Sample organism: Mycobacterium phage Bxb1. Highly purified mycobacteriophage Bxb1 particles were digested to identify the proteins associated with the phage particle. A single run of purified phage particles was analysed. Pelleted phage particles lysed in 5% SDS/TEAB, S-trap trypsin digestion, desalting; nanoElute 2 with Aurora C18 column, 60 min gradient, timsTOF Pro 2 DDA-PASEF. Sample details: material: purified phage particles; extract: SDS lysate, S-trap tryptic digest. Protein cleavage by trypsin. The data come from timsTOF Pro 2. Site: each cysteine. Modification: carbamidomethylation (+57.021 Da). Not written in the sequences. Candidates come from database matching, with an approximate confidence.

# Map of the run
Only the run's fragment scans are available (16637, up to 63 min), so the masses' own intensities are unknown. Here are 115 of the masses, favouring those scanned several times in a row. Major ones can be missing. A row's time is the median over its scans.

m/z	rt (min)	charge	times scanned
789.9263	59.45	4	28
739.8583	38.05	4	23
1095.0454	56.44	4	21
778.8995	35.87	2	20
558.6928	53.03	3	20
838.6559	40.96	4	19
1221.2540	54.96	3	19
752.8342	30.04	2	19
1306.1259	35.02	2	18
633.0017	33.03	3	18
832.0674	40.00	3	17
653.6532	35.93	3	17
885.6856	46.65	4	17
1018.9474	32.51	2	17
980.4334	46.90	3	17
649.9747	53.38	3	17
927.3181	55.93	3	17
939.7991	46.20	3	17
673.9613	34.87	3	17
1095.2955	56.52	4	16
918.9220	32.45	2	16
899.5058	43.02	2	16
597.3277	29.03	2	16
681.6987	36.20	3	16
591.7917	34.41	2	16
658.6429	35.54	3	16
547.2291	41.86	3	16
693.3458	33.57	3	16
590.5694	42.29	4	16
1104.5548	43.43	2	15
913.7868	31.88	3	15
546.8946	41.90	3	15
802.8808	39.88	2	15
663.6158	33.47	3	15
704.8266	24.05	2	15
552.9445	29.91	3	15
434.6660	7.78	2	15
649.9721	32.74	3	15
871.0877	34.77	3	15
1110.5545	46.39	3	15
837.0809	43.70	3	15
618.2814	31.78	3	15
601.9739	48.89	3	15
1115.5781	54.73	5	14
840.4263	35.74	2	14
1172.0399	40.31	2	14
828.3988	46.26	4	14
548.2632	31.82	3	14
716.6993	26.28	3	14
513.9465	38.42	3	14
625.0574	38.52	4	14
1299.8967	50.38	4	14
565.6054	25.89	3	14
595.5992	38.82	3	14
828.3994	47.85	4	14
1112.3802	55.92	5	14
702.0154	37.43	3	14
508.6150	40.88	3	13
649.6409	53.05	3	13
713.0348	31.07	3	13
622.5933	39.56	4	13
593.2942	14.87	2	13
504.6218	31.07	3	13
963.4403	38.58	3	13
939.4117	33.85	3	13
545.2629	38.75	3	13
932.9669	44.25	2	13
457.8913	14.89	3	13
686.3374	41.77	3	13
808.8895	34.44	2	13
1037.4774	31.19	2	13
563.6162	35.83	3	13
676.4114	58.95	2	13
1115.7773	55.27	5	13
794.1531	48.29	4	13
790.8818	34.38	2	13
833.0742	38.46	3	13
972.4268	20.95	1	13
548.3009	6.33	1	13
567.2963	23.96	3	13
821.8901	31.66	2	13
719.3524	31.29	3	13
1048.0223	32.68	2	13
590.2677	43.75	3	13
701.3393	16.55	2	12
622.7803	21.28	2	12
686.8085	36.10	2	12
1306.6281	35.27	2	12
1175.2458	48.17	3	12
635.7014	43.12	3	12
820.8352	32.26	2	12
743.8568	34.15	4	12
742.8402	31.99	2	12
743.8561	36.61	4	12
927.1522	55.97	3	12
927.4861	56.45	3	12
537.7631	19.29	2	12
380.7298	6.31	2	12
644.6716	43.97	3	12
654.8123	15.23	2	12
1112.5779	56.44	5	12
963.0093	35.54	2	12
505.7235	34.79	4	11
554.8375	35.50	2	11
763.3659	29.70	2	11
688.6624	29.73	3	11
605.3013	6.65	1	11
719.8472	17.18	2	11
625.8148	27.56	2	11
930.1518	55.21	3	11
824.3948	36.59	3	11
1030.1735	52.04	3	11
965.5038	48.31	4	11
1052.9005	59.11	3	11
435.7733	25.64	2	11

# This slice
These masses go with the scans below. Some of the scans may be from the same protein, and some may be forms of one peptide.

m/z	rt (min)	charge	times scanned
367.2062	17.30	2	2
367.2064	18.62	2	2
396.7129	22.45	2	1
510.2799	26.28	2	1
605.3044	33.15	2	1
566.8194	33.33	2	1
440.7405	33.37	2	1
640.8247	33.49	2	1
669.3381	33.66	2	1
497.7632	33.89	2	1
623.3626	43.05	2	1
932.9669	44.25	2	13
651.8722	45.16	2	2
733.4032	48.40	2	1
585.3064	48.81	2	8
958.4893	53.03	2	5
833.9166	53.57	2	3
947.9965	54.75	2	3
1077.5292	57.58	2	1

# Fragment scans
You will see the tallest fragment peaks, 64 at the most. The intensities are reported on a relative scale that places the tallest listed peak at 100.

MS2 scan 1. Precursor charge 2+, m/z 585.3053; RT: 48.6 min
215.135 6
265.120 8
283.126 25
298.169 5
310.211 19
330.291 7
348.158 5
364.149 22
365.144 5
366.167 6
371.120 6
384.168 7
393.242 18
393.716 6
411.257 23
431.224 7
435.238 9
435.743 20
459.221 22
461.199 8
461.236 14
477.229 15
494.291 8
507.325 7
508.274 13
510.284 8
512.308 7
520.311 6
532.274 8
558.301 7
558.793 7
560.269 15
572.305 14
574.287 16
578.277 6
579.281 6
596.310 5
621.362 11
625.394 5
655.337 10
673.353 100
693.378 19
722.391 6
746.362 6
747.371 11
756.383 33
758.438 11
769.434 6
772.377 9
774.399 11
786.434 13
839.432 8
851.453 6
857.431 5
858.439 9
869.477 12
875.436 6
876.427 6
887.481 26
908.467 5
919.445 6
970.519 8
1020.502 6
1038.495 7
Marked peaks:
b6: 673.353
b8: 887.481
y2: 283.126
int(PVLT): 411.257
b4-H2O: 459.221
int(TFD): 364.149
int(PVL): 310.211
y6: 693.378
b5: 574.287
b4: 477.229
b7: 786.434
b8-H2O: 869.477
a7: 758.438
b6-H2O: 655.337
b9-H2O: 970.519
int(TFDP): 461.199
y2-H2O: 265.120
y3: 384.168
y9-H2O: 1038.495
int(PVLTT): 512.308
y3-H2O: 366.167
b2: 215.135
Match: LTFDPVLTTY (99%)
Protein: Major capsid protein (14, Q9B0A7)

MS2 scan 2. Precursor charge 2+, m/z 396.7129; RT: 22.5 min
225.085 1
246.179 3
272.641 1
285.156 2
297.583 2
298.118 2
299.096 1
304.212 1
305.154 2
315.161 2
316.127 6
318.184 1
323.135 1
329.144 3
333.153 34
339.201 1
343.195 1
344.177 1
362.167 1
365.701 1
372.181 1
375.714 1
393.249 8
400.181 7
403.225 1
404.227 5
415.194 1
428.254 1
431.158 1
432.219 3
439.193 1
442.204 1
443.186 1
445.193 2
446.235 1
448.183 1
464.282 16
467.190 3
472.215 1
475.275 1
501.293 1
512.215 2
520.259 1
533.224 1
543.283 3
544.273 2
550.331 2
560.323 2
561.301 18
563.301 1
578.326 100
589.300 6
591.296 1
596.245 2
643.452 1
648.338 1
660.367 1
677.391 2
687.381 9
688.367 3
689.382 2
Marked peaks:
y5: 578.326
int(NAF): 333.153
y5-NH3: 561.301
y4: 464.282
y3: 393.249
b4: 400.181
y2: 246.179
b3: 329.144
int(VNAF): 432.219
int(VNA): 285.156
y6: 677.391
y6++: 339.201
y6-NH3: 660.367
Match: DVNAFVK (98%)
Protein: Major capsid protein (14, Q9B0A7)

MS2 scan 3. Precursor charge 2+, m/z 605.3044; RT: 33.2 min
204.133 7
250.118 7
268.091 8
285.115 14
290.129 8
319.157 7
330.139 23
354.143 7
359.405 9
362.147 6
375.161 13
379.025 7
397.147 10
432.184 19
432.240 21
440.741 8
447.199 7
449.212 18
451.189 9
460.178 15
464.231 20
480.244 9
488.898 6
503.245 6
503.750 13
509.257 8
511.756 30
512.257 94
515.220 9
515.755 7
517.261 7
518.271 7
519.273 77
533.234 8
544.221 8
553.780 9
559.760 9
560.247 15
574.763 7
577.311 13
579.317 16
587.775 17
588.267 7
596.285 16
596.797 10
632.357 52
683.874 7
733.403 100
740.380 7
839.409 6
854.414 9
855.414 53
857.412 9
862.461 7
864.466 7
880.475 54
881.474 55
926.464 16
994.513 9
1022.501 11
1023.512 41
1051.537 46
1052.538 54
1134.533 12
Marked peaks:
y7: 733.403
y5: 519.273
y8 M+1: 881.474
y10 M+1: 1052.538
y8: 880.475
y6: 632.357
y10: 1051.537
b4: 330.139
y4: 432.240
b6-H2O: 560.247
b5-NH3: 460.178
p-NH3++: 596.797
y9: 994.513
y8++: 440.741
y3: 319.157
y10-H2O++: 517.261
y8-H2O: 862.461
y2: 204.133
Match: SAGNFTLSLDGK (99%)
Protein: Major capsid protein (14, Q9B0A7)

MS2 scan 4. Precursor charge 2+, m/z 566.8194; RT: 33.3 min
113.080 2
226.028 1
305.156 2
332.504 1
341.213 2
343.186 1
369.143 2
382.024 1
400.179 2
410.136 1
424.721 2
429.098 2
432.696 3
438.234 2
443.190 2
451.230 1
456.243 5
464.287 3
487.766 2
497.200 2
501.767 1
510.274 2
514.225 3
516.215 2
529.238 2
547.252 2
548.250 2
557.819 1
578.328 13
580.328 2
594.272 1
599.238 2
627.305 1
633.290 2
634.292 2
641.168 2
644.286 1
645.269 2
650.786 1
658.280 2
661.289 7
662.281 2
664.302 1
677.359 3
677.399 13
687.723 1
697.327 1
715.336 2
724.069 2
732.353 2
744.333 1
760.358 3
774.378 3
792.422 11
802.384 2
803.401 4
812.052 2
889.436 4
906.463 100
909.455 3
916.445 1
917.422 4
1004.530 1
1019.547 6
Against scan 2, the neutral mass is about 340.21 Da heavier. The peaks in common include scan 2's y4, y5 and y6.
Marked peaks:
y8: 906.463
y5: 578.328
y6: 677.399
y7: 792.422
y9: 1019.547
b4: 456.243
y8-NH3: 889.436
y4: 464.287
b3: 341.213
int(DVNA): 400.179
b4-H2O: 438.234
y9++: 510.274
p-H2O++: 557.819
y9-NH3++: 501.767
Match: LINDVNAFVK (99%)
Protein: Major capsid protein (14, Q9B0A7)

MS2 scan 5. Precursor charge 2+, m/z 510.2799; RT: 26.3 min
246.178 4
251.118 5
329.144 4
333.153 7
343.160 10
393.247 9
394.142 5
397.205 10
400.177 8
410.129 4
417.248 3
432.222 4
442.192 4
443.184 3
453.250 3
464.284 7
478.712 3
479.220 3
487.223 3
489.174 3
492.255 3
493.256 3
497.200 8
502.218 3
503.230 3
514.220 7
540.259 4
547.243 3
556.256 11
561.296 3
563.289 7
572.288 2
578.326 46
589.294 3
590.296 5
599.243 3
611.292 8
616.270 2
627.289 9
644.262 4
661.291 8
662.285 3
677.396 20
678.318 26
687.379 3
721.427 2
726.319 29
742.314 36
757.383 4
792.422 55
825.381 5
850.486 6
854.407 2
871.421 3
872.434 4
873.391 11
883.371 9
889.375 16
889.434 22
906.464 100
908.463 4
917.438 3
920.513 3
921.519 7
Against scan 4, the neutral mass is about 113.08 Da lighter. The peaks in common include that scan's y4, y5, y6, y7 and y8. Shifted by that mass: that scan's b4 to 343.160 (b3 here).
Marked peaks:
y8: 906.464
y7: 792.422
y5: 578.326
y8-NH3: 889.434
y6: 677.396
b3: 343.160
y3: 393.247
y4: 464.284
int(NAF): 333.153
int(NDV): 329.144
y2: 246.178
int(VNAF): 432.222
int(NDVN): 443.184
y5-NH3: 561.296
Match: INDVNAFVK (99%)
Protein: Major capsid protein (14, Q9B0A7)

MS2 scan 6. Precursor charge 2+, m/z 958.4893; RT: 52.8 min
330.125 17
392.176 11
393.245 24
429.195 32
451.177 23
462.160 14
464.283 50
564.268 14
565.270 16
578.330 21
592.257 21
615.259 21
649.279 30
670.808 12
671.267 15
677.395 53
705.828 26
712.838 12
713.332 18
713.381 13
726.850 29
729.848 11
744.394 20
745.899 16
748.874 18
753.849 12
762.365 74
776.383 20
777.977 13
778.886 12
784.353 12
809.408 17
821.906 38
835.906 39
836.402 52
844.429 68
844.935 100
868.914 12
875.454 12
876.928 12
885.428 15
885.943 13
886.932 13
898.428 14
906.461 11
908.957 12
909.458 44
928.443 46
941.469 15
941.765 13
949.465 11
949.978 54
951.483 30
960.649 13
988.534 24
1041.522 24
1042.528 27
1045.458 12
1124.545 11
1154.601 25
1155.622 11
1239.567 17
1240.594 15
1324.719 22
Compared with scan 4, this peptide measures about 783.34 Da heavier. Shared peaks include that scan's y4, y5 and y6. Shifted by that mass: scan 4's b4 to 1239.567 (b11 here).
Marked peaks:
y15++ M+1: 844.935
b7: 762.365
y15++: 844.429
p-NH3++: 949.978
y6: 677.395
y15-NH3++ M+1: 836.402
y4: 464.283
y8: 928.443
y15-NH3++: 835.906
b4: 429.195
b6: 649.279
y9 M+1: 1042.528
y10: 1154.601
b9: 988.534
y9: 1041.522
y3: 393.245
y12: 1324.719
b5: 592.257
y5: 578.330
y13++: 744.394
b11: 1239.567
int(EAE): 330.125
b8: 875.454
y16++: 908.957
p-H2O++: 949.465
Match: VEAEYGLLINDVNAFVK and a sodium ion in place of a proton (+21.982 Da), position not fixed by the fragments (90%)
Protein: Major capsid protein (14, Q9B0A7)

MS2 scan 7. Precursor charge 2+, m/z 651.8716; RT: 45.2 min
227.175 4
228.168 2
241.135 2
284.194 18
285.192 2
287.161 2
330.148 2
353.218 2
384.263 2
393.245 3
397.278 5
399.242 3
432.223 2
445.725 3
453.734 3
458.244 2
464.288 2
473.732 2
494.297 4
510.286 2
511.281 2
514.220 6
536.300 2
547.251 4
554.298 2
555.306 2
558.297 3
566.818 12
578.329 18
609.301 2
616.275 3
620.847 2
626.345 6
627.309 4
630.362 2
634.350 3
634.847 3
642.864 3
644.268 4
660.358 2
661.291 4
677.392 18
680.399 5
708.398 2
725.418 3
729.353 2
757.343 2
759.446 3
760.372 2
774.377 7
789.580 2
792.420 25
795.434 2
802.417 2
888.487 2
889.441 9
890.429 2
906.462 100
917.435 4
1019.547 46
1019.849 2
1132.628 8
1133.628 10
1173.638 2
Against scan 4, the neutral mass is about 170.10 Da heavier. The peaks in common include scan 4's y4, y5, y6, y7, y8 and y9. Shifted by that mass: that scan's b4 to 626.345 (b6 here).
Marked peaks:
y8: 906.462
y9: 1019.547
y7: 792.420
y5: 578.329
y6: 677.392
b3: 284.194
y10++: 566.818
y10 M+1: 1133.628
y8-NH3: 889.441
y10: 1132.628
b6: 626.345
b4: 397.278
int(LL): 227.175
b5-NH3: 494.297
y3: 393.245
y10-NH3++: 558.297
b7: 725.418
p-H2O++: 642.864
y8++: 453.734
b7-NH3: 708.398
int(VNAF): 432.223
y4: 464.288
y6-NH3: 660.358
y2-H2O: 228.168
Match: GLLINDVNAFVK (99%)
Protein: Major capsid protein (14, Q9B0A7)

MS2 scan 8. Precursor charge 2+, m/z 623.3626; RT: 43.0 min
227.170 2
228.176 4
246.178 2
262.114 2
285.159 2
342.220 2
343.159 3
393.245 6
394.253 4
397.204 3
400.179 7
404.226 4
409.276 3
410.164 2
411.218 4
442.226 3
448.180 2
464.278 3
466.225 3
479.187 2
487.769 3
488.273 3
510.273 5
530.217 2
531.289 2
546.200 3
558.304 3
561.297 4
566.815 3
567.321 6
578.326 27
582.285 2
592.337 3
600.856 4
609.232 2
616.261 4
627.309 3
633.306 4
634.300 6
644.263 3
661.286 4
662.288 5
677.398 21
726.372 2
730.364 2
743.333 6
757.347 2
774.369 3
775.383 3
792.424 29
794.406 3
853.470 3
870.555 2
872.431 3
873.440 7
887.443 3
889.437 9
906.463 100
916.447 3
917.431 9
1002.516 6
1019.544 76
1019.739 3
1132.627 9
Relative to scan 7, the neutral mass is about 57.02 Da lighter. The peaks in common include scan 7's y4, y5, y6, y7, y8, y9, y10 and y10++. Shifted by that mass: scan 7's b3 to 227.170 (b2 here).
Marked peaks:
y8: 906.463
y9: 1019.544
y7: 792.424
y5: 578.326
y6: 677.398
y10: 1132.627
y8-NH3: 889.437
int(DVNA): 400.179
y3: 393.245
y9-NH3: 1002.516
y9++: 510.273
y5-NH3: 561.297
y7-NH3: 775.383
y10-NH3++: 558.304
y10++: 566.815
b8: 853.470
int(IND): 343.159
y4: 464.278
int(INDV): 442.226
b2: 227.170
y2: 246.178
Match: LLINDVNAFVK (99%)
Protein: Major capsid protein (14, Q9B0A7)

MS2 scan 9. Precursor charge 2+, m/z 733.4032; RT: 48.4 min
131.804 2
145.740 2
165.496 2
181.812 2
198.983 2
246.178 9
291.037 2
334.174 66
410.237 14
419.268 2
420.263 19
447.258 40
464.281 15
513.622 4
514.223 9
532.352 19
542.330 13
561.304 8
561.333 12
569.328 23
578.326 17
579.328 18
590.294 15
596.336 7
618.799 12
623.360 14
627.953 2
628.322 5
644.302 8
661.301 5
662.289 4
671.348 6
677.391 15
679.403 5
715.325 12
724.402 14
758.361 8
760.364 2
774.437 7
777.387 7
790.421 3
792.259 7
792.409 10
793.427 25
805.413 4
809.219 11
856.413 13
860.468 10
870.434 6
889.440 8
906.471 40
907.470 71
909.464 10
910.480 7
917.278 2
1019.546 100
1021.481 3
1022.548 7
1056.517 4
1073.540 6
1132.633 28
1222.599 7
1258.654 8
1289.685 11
Against scan 7, the neutral mass is about 163.06 Da heavier. Shared peaks include scan 7's y4, y5, y6, y7, y8, y9 and y10. Shifted by that mass: that scan's b3 to 447.258 (b4 here).
Marked peaks:
y9: 1019.546
b3: 334.174
y8: 906.471
b4: 447.258
y10: 1132.633
y5: 578.326
y4: 464.281
y6: 677.391
p-H2O++: 724.402
y11++: 623.360
b5-H2O: 542.330
y7: 792.409
y2: 246.178
y5-NH3: 561.304
y8-NH3: 889.440
b10: 1073.540
b10-NH3: 1056.517
Match: YGLLINDVNAFVK (99%)
Protein: Major capsid protein (14, Q9B0A7)

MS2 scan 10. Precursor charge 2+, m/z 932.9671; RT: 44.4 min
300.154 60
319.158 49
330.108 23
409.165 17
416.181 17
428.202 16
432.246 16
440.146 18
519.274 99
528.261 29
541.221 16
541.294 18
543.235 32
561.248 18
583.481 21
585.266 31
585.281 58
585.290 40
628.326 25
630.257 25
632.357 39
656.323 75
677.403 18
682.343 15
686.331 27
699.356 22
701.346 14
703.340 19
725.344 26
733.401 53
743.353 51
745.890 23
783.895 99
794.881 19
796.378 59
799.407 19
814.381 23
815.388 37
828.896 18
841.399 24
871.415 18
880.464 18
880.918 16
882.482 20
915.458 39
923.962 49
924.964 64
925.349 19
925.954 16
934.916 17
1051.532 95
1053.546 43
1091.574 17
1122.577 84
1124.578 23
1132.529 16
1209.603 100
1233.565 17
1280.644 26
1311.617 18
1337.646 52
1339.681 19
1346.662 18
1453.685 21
Against scan 3, this peptide measures about 655.33 Da heavier. Shared peaks include scan 3's y3, y4, y5, y6, y7, y8 and y10.
Marked peaks:
y12: 1209.603
y5: 519.274
y10: 1051.532
y11: 1122.577
b7: 656.323
b3: 300.154
b9-H2O: 796.378
y7: 733.401
y14: 1337.646
b8: 743.353
y3: 319.158
p-H2O++: 923.962
b6: 585.290
y6: 632.357
b5: 528.261
b8-H2O: 725.344
y13: 1280.644
a7: 628.326
b9: 814.381
y8: 880.464
b14: 1346.662
b10: 871.415
b13: 1233.565
b12: 1132.529
y4: 432.246
Match: ALDLDGASAGNFTLSLDGK (99%)
Protein: Major capsid protein (14, Q9B0A7)

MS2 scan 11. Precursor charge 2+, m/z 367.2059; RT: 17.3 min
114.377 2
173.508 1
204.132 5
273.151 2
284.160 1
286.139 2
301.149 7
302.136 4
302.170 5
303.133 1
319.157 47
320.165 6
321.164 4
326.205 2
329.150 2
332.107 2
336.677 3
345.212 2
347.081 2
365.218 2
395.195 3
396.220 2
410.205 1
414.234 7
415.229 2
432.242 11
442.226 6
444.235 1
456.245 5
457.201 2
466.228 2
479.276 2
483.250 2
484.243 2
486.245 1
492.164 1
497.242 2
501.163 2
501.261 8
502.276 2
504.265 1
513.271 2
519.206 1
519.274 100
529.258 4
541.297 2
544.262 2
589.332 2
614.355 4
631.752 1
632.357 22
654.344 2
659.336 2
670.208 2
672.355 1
Relative to scan 3, the neutral mass is about 476.20 Da lighter. Shared peaks include scan 3's y2, y3, y4, y5 and y6.
Marked peaks:
y5: 519.274
y3: 319.157
y6: 632.357
y4: 432.242
y5-H2O: 501.261
y3-H2O: 301.149
y4-H2O: 414.234
b3: 302.170
y2: 204.132
y3-NH3: 302.136
int(LDG): 286.139
b3-H2O: 284.160
Match: TLSLDGK (99%)
Protein: Major capsid protein (14, Q9B0A7)

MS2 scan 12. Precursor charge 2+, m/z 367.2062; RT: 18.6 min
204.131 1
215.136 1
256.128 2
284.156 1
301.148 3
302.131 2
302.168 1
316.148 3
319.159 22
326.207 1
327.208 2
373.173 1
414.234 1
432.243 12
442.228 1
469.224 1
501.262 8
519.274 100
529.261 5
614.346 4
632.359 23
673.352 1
Same precursor as scan 11. The peaks in common include that scan's b3, y2, y3, y4, y5 and y6.
Marked peaks:
y5: 519.274
y6: 632.359
y3: 319.159
y4: 432.243
y5-H2O: 501.262
y6-H2O: 614.346
int(SLD): 316.148
y3-H2O: 301.148
y3-NH3: 302.131
y4-H2O: 414.234
b3: 302.168
b3-H2O: 284.156
y2: 204.131
b2: 215.136
Match: TLSLDGK (99%)
Protein: Major capsid protein (14, Q9B0A7)

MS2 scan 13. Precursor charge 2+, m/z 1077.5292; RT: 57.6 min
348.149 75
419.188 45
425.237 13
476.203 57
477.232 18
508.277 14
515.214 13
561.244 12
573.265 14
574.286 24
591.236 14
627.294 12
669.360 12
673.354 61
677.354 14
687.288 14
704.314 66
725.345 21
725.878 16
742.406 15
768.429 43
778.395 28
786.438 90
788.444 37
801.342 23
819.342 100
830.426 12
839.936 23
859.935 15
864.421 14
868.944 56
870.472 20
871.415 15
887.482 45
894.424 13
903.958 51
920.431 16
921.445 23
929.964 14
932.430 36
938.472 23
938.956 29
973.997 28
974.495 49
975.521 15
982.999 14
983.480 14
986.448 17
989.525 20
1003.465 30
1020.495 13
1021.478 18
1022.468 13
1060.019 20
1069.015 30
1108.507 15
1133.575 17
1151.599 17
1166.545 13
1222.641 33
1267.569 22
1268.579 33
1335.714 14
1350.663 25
Compared with scan 1, the neutral mass is about 984.45 Da heavier. Shared peaks include scan 1's b4, b5, b6, b7 and b8. Moved by the same mass: scan 1's y2 to 1267.569 (y13 here).
Marked peaks:
y9: 819.342
b7: 786.438
y4: 348.149
y8: 704.314
b6: 673.354
y6: 476.203
b8: 887.482
y5: 419.188
b7-H2O: 768.429
y10: 932.430
y13 M+1: 1268.579
b11: 1222.641
y11: 1003.465
p-NH3++: 1069.015
b5: 574.286
y9-H2O: 801.342
y13: 1267.569
b4: 477.232
b10-H2O: 1133.575
y11-NH3: 986.448
b10: 1151.599
y8-NH3: 687.288
y7: 591.236
b12: 1335.714
y12: 1166.545
int(DPVL): 425.237
Match: LTFDPVLTTYALDLDGASAGN (99%)
Protein: Major capsid protein (14, Q9B0A7)

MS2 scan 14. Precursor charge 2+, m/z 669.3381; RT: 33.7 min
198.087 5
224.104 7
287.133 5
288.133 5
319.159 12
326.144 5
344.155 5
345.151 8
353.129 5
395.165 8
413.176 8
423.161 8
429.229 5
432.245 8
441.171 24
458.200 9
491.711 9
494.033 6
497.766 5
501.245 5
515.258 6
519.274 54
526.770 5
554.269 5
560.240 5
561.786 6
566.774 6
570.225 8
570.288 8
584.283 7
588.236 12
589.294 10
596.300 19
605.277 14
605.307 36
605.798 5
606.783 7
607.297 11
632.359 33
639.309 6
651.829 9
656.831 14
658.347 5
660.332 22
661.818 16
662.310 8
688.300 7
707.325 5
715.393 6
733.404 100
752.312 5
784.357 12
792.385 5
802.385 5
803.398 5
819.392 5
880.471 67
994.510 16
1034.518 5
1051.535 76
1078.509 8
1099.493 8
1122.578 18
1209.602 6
Against scan 3, the neutral mass is about 128.07 Da heavier. Shared peaks include that scan's y3, y4, y5, y6, y7, y8, y9 and y10. Moved by the same mass: that scan's b4 to 458.200 (b6 here).
Marked peaks:
y7: 733.404
y10: 1051.535
y8: 880.471
y5: 519.274
y12++: 605.307
y6: 632.359
b6-NH3: 441.171
p-H2O++: 660.332
y12-H2O++: 596.300
y11: 1122.578
y9: 994.510
b7-NH3: 588.236
y3: 319.159
b6: 458.200
y4: 432.245
b8-H2O: 688.300
y7-H2O: 715.393
y11++: 561.786
y12: 1209.602
int(LSLD): 429.229
y9++: 497.766
y10-NH3: 1034.518
b9: 819.392
b3-H2O: 198.087
b5: 344.155
b5-H2O: 326.144
b4: 287.133
Match: GASAGNFTLSLDGK (99%)
Protein: Major capsid protein (14, Q9B0A7)

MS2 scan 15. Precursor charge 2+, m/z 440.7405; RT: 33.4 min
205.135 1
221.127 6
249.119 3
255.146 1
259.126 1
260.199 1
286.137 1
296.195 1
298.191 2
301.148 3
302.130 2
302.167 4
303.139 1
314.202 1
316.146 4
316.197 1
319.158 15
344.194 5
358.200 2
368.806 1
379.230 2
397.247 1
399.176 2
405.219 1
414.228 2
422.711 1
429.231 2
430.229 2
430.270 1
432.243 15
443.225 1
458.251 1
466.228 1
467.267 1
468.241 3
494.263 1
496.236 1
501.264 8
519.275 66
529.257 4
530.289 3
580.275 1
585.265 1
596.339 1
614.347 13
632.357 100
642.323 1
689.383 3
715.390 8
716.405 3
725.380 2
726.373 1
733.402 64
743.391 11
Compared with scan 12, this peptide measures about 147.07 Da heavier. Recurring here: scan 12's y3, y4, y5 and y6.
Marked peaks:
y6: 632.357
y5: 519.275
y7: 733.402
y3: 319.158
y4: 432.243
y6-H2O: 614.347
y5-H2O: 501.264
y7-H2O: 715.390
a2: 221.127
b3-H2O: 344.194
int(SLD): 316.146
int(TLS): 302.167
b2: 249.119
y3-H2O: 301.148
y4-H2O: 414.228
y3-NH3: 302.130
y7-H2O++: 358.200
int(LSLD): 429.231
int(LDG): 286.137
int(LSL-H2O): 296.195
int(LSL): 314.202
Match: FTLSLDGK (99%)
Protein: Major capsid protein (14, Q9B0A7)

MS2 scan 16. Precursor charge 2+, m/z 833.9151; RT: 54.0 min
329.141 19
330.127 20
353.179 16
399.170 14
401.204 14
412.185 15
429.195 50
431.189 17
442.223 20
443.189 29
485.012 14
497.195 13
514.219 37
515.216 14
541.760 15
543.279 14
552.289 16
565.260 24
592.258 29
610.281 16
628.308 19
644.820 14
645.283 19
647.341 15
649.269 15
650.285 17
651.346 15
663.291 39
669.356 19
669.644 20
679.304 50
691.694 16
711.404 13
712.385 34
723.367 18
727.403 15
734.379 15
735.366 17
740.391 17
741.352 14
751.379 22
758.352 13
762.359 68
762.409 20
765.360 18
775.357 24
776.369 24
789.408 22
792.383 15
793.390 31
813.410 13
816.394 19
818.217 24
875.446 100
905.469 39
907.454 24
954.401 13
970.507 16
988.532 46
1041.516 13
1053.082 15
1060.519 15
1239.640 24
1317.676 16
Compared with scan 6, the neutral mass is about 249.15 Da lighter. Recurring here: scan 6's b4, b5, b7, b8 and b9. Moved by the same mass: that scan's y8 to 679.304 (y6 here), y9 to 792.383 (y7 here), y10 to 905.469 (y8 here).
Marked peaks:
b8: 875.446
b7: 762.359
b4: 429.195
y6: 679.304
b9: 988.532
y8: 905.469
int(NDVN): 443.189
b5: 592.258
y5: 565.260
y7-NH3: 775.357
int(EAE): 330.127
int(NDV): 329.141
b9-H2O: 970.507
y7: 792.383
Match: VEAEYGLLINDVNAF (90%)
Protein: Major capsid protein (14, Q9B0A7)

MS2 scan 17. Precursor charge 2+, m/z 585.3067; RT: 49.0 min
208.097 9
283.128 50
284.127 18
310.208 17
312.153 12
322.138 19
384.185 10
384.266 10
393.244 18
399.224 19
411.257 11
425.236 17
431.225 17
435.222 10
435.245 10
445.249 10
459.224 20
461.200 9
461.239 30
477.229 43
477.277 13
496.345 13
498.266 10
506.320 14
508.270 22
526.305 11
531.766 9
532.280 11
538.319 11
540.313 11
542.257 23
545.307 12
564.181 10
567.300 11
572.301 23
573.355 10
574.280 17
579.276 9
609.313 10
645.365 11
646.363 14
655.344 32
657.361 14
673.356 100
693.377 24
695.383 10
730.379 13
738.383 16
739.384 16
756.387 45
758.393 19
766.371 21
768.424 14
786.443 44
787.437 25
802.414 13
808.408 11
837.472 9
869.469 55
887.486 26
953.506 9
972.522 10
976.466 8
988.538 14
The same precursor as scan 1 and at about the same time. Shared peaks include that scan's b4, b5, b6, b7, b8, y2 and y6.
Marked peaks:
b6: 673.356
b8-H2O: 869.469
y2: 283.128
b7: 786.443
b4: 477.229
b6-H2O: 655.344
b8: 887.486
y6: 693.377
b4-H2O: 459.224
b5: 574.280
int(DPVL): 425.236
b9: 988.538
b7-H2O: 768.424
int(DPV): 312.153
y7: 808.408
int(PVLT): 411.257
int(TFDP): 461.200
Match: LTFDPVLTTY (99%)
Protein: Major capsid protein (14, Q9B0A7)

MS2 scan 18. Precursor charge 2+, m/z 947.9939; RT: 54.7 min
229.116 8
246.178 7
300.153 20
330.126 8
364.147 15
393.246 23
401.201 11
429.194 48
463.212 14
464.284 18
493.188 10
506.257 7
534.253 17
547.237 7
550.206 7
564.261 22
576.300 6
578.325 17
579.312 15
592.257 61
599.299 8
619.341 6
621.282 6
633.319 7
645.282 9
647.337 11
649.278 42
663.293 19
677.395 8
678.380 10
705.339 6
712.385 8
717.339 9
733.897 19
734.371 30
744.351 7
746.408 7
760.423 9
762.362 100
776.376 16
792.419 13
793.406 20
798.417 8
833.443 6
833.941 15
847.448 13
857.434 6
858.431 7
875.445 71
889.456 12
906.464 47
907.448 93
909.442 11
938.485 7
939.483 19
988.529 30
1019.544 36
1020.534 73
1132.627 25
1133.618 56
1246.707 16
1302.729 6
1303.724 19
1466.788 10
Compared with scan 6, the neutral mass is about 20.99 Da lighter. Recurring here: that scan's b4, b5, b6, b7, b8, b9, y3 and y4. Moved by the same mass, divided by the ion's charge: scan 6's y8 to 907.448, y9 to 1020.534, y10 to 1133.618, y12 to 1303.724, y13++ to 733.897.
Marked peaks:
b7: 762.362
y8: 907.448
y9: 1020.534
b8: 875.445
b5: 592.257
y10: 1133.618
b4: 429.194
b6: 649.278
b9: 988.529
a7: 734.371
y3: 393.246
a5: 564.261
y7: 793.406
b3: 300.153
y13++: 733.897
p-NH3++: 939.483
y12: 1303.724
y4: 464.284
y11: 1246.707
y7-NH3: 776.376
y15++: 833.941
int(AEY): 364.147
y5: 579.312
a8: 847.448
a4: 401.201
y6: 678.380
y13: 1466.788
int(EAEY): 493.188
b2: 229.116
y14++: 798.417
int(EAE): 330.126
y2: 246.178
b8-H2O M+1: 858.431
b7-H2O: 744.351
b8-H2O: 857.434
a6: 621.282
Match: VEAEYGLLINDVN[Deamidated]AFVK (65%) or VEAEYGLLIN[Deamidated]DVNAFVK (30%)
The fragments leave the site open.
Protein: Major capsid protein (14, Q9B0A7)

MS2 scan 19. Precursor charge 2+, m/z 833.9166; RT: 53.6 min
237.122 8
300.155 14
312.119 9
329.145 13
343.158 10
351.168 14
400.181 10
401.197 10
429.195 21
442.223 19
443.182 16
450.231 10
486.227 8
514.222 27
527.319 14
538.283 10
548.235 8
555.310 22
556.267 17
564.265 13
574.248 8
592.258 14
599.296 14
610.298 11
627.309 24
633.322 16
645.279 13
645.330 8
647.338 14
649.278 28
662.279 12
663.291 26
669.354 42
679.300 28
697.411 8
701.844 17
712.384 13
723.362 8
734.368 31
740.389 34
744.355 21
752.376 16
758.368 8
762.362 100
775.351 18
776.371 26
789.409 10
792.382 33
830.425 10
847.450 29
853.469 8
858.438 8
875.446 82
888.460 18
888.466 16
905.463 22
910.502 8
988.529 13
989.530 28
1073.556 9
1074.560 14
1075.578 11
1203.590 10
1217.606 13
The same precursor as scan 16 and at about the same time. The peaks in common include scan 16's b4, b5, b7, b8, b9, y6, y7 and y8.
Marked peaks:
b7: 762.362
b8: 875.446
y7: 792.382
a7: 734.368
a8: 847.450
b6: 649.278
y6: 679.300
y8: 905.463
b7-H2O: 744.355
b4: 429.195
y7-NH3: 775.351
b3: 300.155
y3: 351.168
b5: 592.258
int(NDV): 329.145
b9: 988.529
b11: 1217.606
a5: 564.265
y6-NH3: 662.279
y10: 1075.578
y4: 450.231
int(IND): 343.158
int(DVNA): 400.181
b5-H2O: 574.248
y2: 237.122
y5-NH3: 548.235
Match: VEAEYGLLINDVNAF (99%)
Protein: Major capsid protein (14, Q9B0A7)

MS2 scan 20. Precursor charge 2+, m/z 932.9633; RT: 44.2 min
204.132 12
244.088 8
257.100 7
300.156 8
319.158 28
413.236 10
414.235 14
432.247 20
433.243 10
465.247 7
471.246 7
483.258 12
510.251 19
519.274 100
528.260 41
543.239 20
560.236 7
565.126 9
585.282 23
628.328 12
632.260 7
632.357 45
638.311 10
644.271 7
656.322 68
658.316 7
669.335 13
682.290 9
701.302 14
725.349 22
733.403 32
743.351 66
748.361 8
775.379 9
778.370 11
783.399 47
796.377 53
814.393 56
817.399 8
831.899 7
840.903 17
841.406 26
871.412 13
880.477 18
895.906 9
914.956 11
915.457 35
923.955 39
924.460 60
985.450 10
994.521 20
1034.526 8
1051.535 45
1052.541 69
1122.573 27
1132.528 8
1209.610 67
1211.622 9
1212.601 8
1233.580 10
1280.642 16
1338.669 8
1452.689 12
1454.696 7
Same precursor as scan 10 and at about the same time. Shared peaks include that scan's y5, y6, y7, y8, y10, y11, y12 and y13.
Marked peaks:
y5: 519.274
b7: 656.322
y12: 1209.610
b8: 743.351
p-NH3++: 924.460
b9: 814.393
b9-H2O: 796.377
y16++: 783.399
y6: 632.357
y10: 1051.535
b5: 528.260
p-H2O++: 923.955
y7: 733.403
y3: 319.158
y11: 1122.573
y17++ M+1: 841.406
b6: 585.282
b8-H2O: 725.349
y9: 994.521
y4: 432.247
b5-H2O: 510.251
y8: 880.477
y17++: 840.903
y13: 1280.642
y4-H2O: 414.235
y14++: 669.335
b10: 871.412
a7: 628.328
y15: 1452.689
y2: 204.132
b4: 413.236
b11: 985.450
b13: 1233.580
b7-H2O: 638.311
b12: 1132.528
b3: 300.156
y10-NH3: 1034.526
y17-H2O++: 831.899
Match: ALDLDGASAGNFTLSLDGK (99%)
Protein: Major capsid protein (14, Q9B0A7)

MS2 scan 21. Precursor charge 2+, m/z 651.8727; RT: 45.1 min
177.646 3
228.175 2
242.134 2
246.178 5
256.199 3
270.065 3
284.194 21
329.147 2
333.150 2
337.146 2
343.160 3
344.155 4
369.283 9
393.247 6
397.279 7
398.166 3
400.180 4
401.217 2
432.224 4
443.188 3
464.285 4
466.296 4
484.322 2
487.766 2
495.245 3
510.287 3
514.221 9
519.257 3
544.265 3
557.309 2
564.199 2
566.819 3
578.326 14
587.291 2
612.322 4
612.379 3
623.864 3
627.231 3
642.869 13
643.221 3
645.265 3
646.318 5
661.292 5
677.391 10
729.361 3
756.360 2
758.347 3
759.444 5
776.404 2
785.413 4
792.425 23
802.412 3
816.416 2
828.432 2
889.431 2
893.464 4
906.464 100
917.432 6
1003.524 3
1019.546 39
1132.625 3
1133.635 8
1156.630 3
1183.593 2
Same precursor as scan 7 and at about the same time. The peaks in common include scan 7's y4, y5, y6, y7, y8, y9, y10 and y10++.
Marked peaks:
y8: 906.464
y9: 1019.546
y7: 792.425
b3: 284.194
y5: 578.326
p-H2O++: 642.869
y6: 677.391
a4: 369.283
b4: 397.279
y3: 393.247
y2: 246.178
int(VNAF): 432.224
y4: 464.285
b9-NH3: 893.464
int(DVNA): 400.180
y10: 1132.625
a3: 256.199
int(IND): 343.160
int(NDVN): 443.188
b11: 1156.630
y10++: 566.819
y8-NH3: 889.431
Match: GLLINDVNAFVK (99%)
Protein: Major capsid protein (14, Q9B0A7)

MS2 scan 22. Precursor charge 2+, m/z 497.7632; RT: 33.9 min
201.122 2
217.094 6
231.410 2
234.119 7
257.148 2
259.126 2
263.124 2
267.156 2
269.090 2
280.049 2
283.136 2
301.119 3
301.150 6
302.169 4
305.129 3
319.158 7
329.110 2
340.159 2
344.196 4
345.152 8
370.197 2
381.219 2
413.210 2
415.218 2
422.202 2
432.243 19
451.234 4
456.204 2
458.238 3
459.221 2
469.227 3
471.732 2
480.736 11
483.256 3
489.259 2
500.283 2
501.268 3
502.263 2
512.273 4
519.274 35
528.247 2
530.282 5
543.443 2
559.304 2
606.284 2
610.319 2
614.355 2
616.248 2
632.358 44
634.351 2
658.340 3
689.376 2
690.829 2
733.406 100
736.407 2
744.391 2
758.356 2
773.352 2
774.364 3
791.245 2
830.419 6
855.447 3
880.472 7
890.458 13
Relative to scan 15, the neutral mass is about 114.05 Da heavier. Shared peaks include that scan's y3, y4, y5, y6 and y7.
Marked peaks:
y7: 733.406
y6: 632.358
y5: 519.274
y4: 432.243
b3-H2O: 345.152
y3: 319.158
y8: 880.472
a2: 234.119
y3-H2O: 301.150
int(TLS): 302.169
b4-H2O: 458.238
y5-H2O: 501.268
b7-NH3: 774.364
int(LS): 201.122
b4-NH3: 459.221
y4-NH3: 415.218
Match: NFTLSLDGK (99%)
Protein: Major capsid protein (14, Q9B0A7)

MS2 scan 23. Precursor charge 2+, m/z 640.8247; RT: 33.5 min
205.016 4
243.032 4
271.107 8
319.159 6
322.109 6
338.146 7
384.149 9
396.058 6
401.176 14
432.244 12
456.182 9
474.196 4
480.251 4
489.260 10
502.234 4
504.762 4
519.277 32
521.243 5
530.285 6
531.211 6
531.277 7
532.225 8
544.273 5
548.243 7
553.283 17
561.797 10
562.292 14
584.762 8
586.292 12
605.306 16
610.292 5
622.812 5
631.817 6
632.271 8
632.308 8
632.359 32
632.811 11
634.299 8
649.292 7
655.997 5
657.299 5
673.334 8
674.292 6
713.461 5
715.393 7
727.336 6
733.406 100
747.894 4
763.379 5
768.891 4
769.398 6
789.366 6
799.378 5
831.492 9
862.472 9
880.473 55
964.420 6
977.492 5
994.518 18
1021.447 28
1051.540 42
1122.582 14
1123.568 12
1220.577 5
Compared with scan 14, the neutral mass is about 57.03 Da lighter. Recurring here: that scan's y6, y7, y8, y9, y10, y11, y11++ and y12++. Shifted by that mass: scan 14's b6 to 401.176 (b5 here).
Marked peaks:
y7: 733.406
y8: 880.473
y10: 1051.540
y5: 519.277
y6: 632.359
y9: 994.518
y11-NH3++: 553.283
y12++: 605.306
b5: 401.176
y11: 1122.582
y4: 432.244
p-NH3++ M+1: 632.811
y11++: 561.797
y8-H2O: 862.472
b5-NH3: 384.149
p-NH3++: 632.308
b7-NH3: 632.271
b6: 548.243
b7: 649.292
y7-H2O: 715.393
y3: 319.159
p-H2O++: 631.817
y9-NH3: 977.492
Match: ASAGNFTLSLDGK (99%)
Protein: Major capsid protein (14, Q9B0A7)

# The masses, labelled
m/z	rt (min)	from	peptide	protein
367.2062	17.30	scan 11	TLSLDGK	Major capsid protein (Q9B0A7)
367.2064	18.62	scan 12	TLSLDGK	Major capsid protein (Q9B0A7)
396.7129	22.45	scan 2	DVNAFVK	Major capsid protein (Q9B0A7)
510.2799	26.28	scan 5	INDVNAFVK	Major capsid protein (Q9B0A7)
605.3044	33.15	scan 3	SAGNFTLSLDGK	Major capsid protein (Q9B0A7)
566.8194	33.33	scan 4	LINDVNAFVK	Major capsid protein (Q9B0A7)
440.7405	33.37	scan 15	FTLSLDGK	Major capsid protein (Q9B0A7)
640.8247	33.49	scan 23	ASAGNFTLSLDGK	Major capsid protein (Q9B0A7)
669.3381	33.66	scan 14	GASAGNFTLSLDGK	Major capsid protein (Q9B0A7)
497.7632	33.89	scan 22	NFTLSLDGK	Major capsid protein (Q9B0A7)
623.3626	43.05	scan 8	LLINDVNAFVK	Major capsid protein (Q9B0A7)
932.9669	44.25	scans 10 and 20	ALDLDGASAGNFTLSLDGK	Major capsid protein (Q9B0A7)
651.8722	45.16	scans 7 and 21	GLLINDVNAFVK	Major capsid protein (Q9B0A7)
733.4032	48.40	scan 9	YGLLINDVNAFVK	Major capsid protein (Q9B0A7)
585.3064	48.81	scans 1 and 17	LTFDPVLTTY	Major capsid protein (Q9B0A7)
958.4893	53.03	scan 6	VEAEYGLLINDVNAFVK with a sodium ion in place of a proton (+21.982 Da) (unlocalised)	Major capsid protein (Q9B0A7)
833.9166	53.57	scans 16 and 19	VEAEYGLLINDVNAF	Major capsid protein (Q9B0A7)
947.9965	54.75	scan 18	VEAEYGLLINDVN[Deamidated]AFVK (site uncertain)	Major capsid protein (Q9B0A7)
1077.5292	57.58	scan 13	LTFDPVLTTYALDLDGASAGN	Major capsid protein (Q9B0A7)

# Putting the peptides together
- Scans 1, 2, 3, 4, 5, 6, 7, 8, 9, 10, 11, 12, 13, 14, 15, 16, 17, 18, 19, 20, 21, 22 and 23: 17 peptides of Major capsid protein (14, Q9B0A7). These scans cover residues 284-329 of its 397 residues.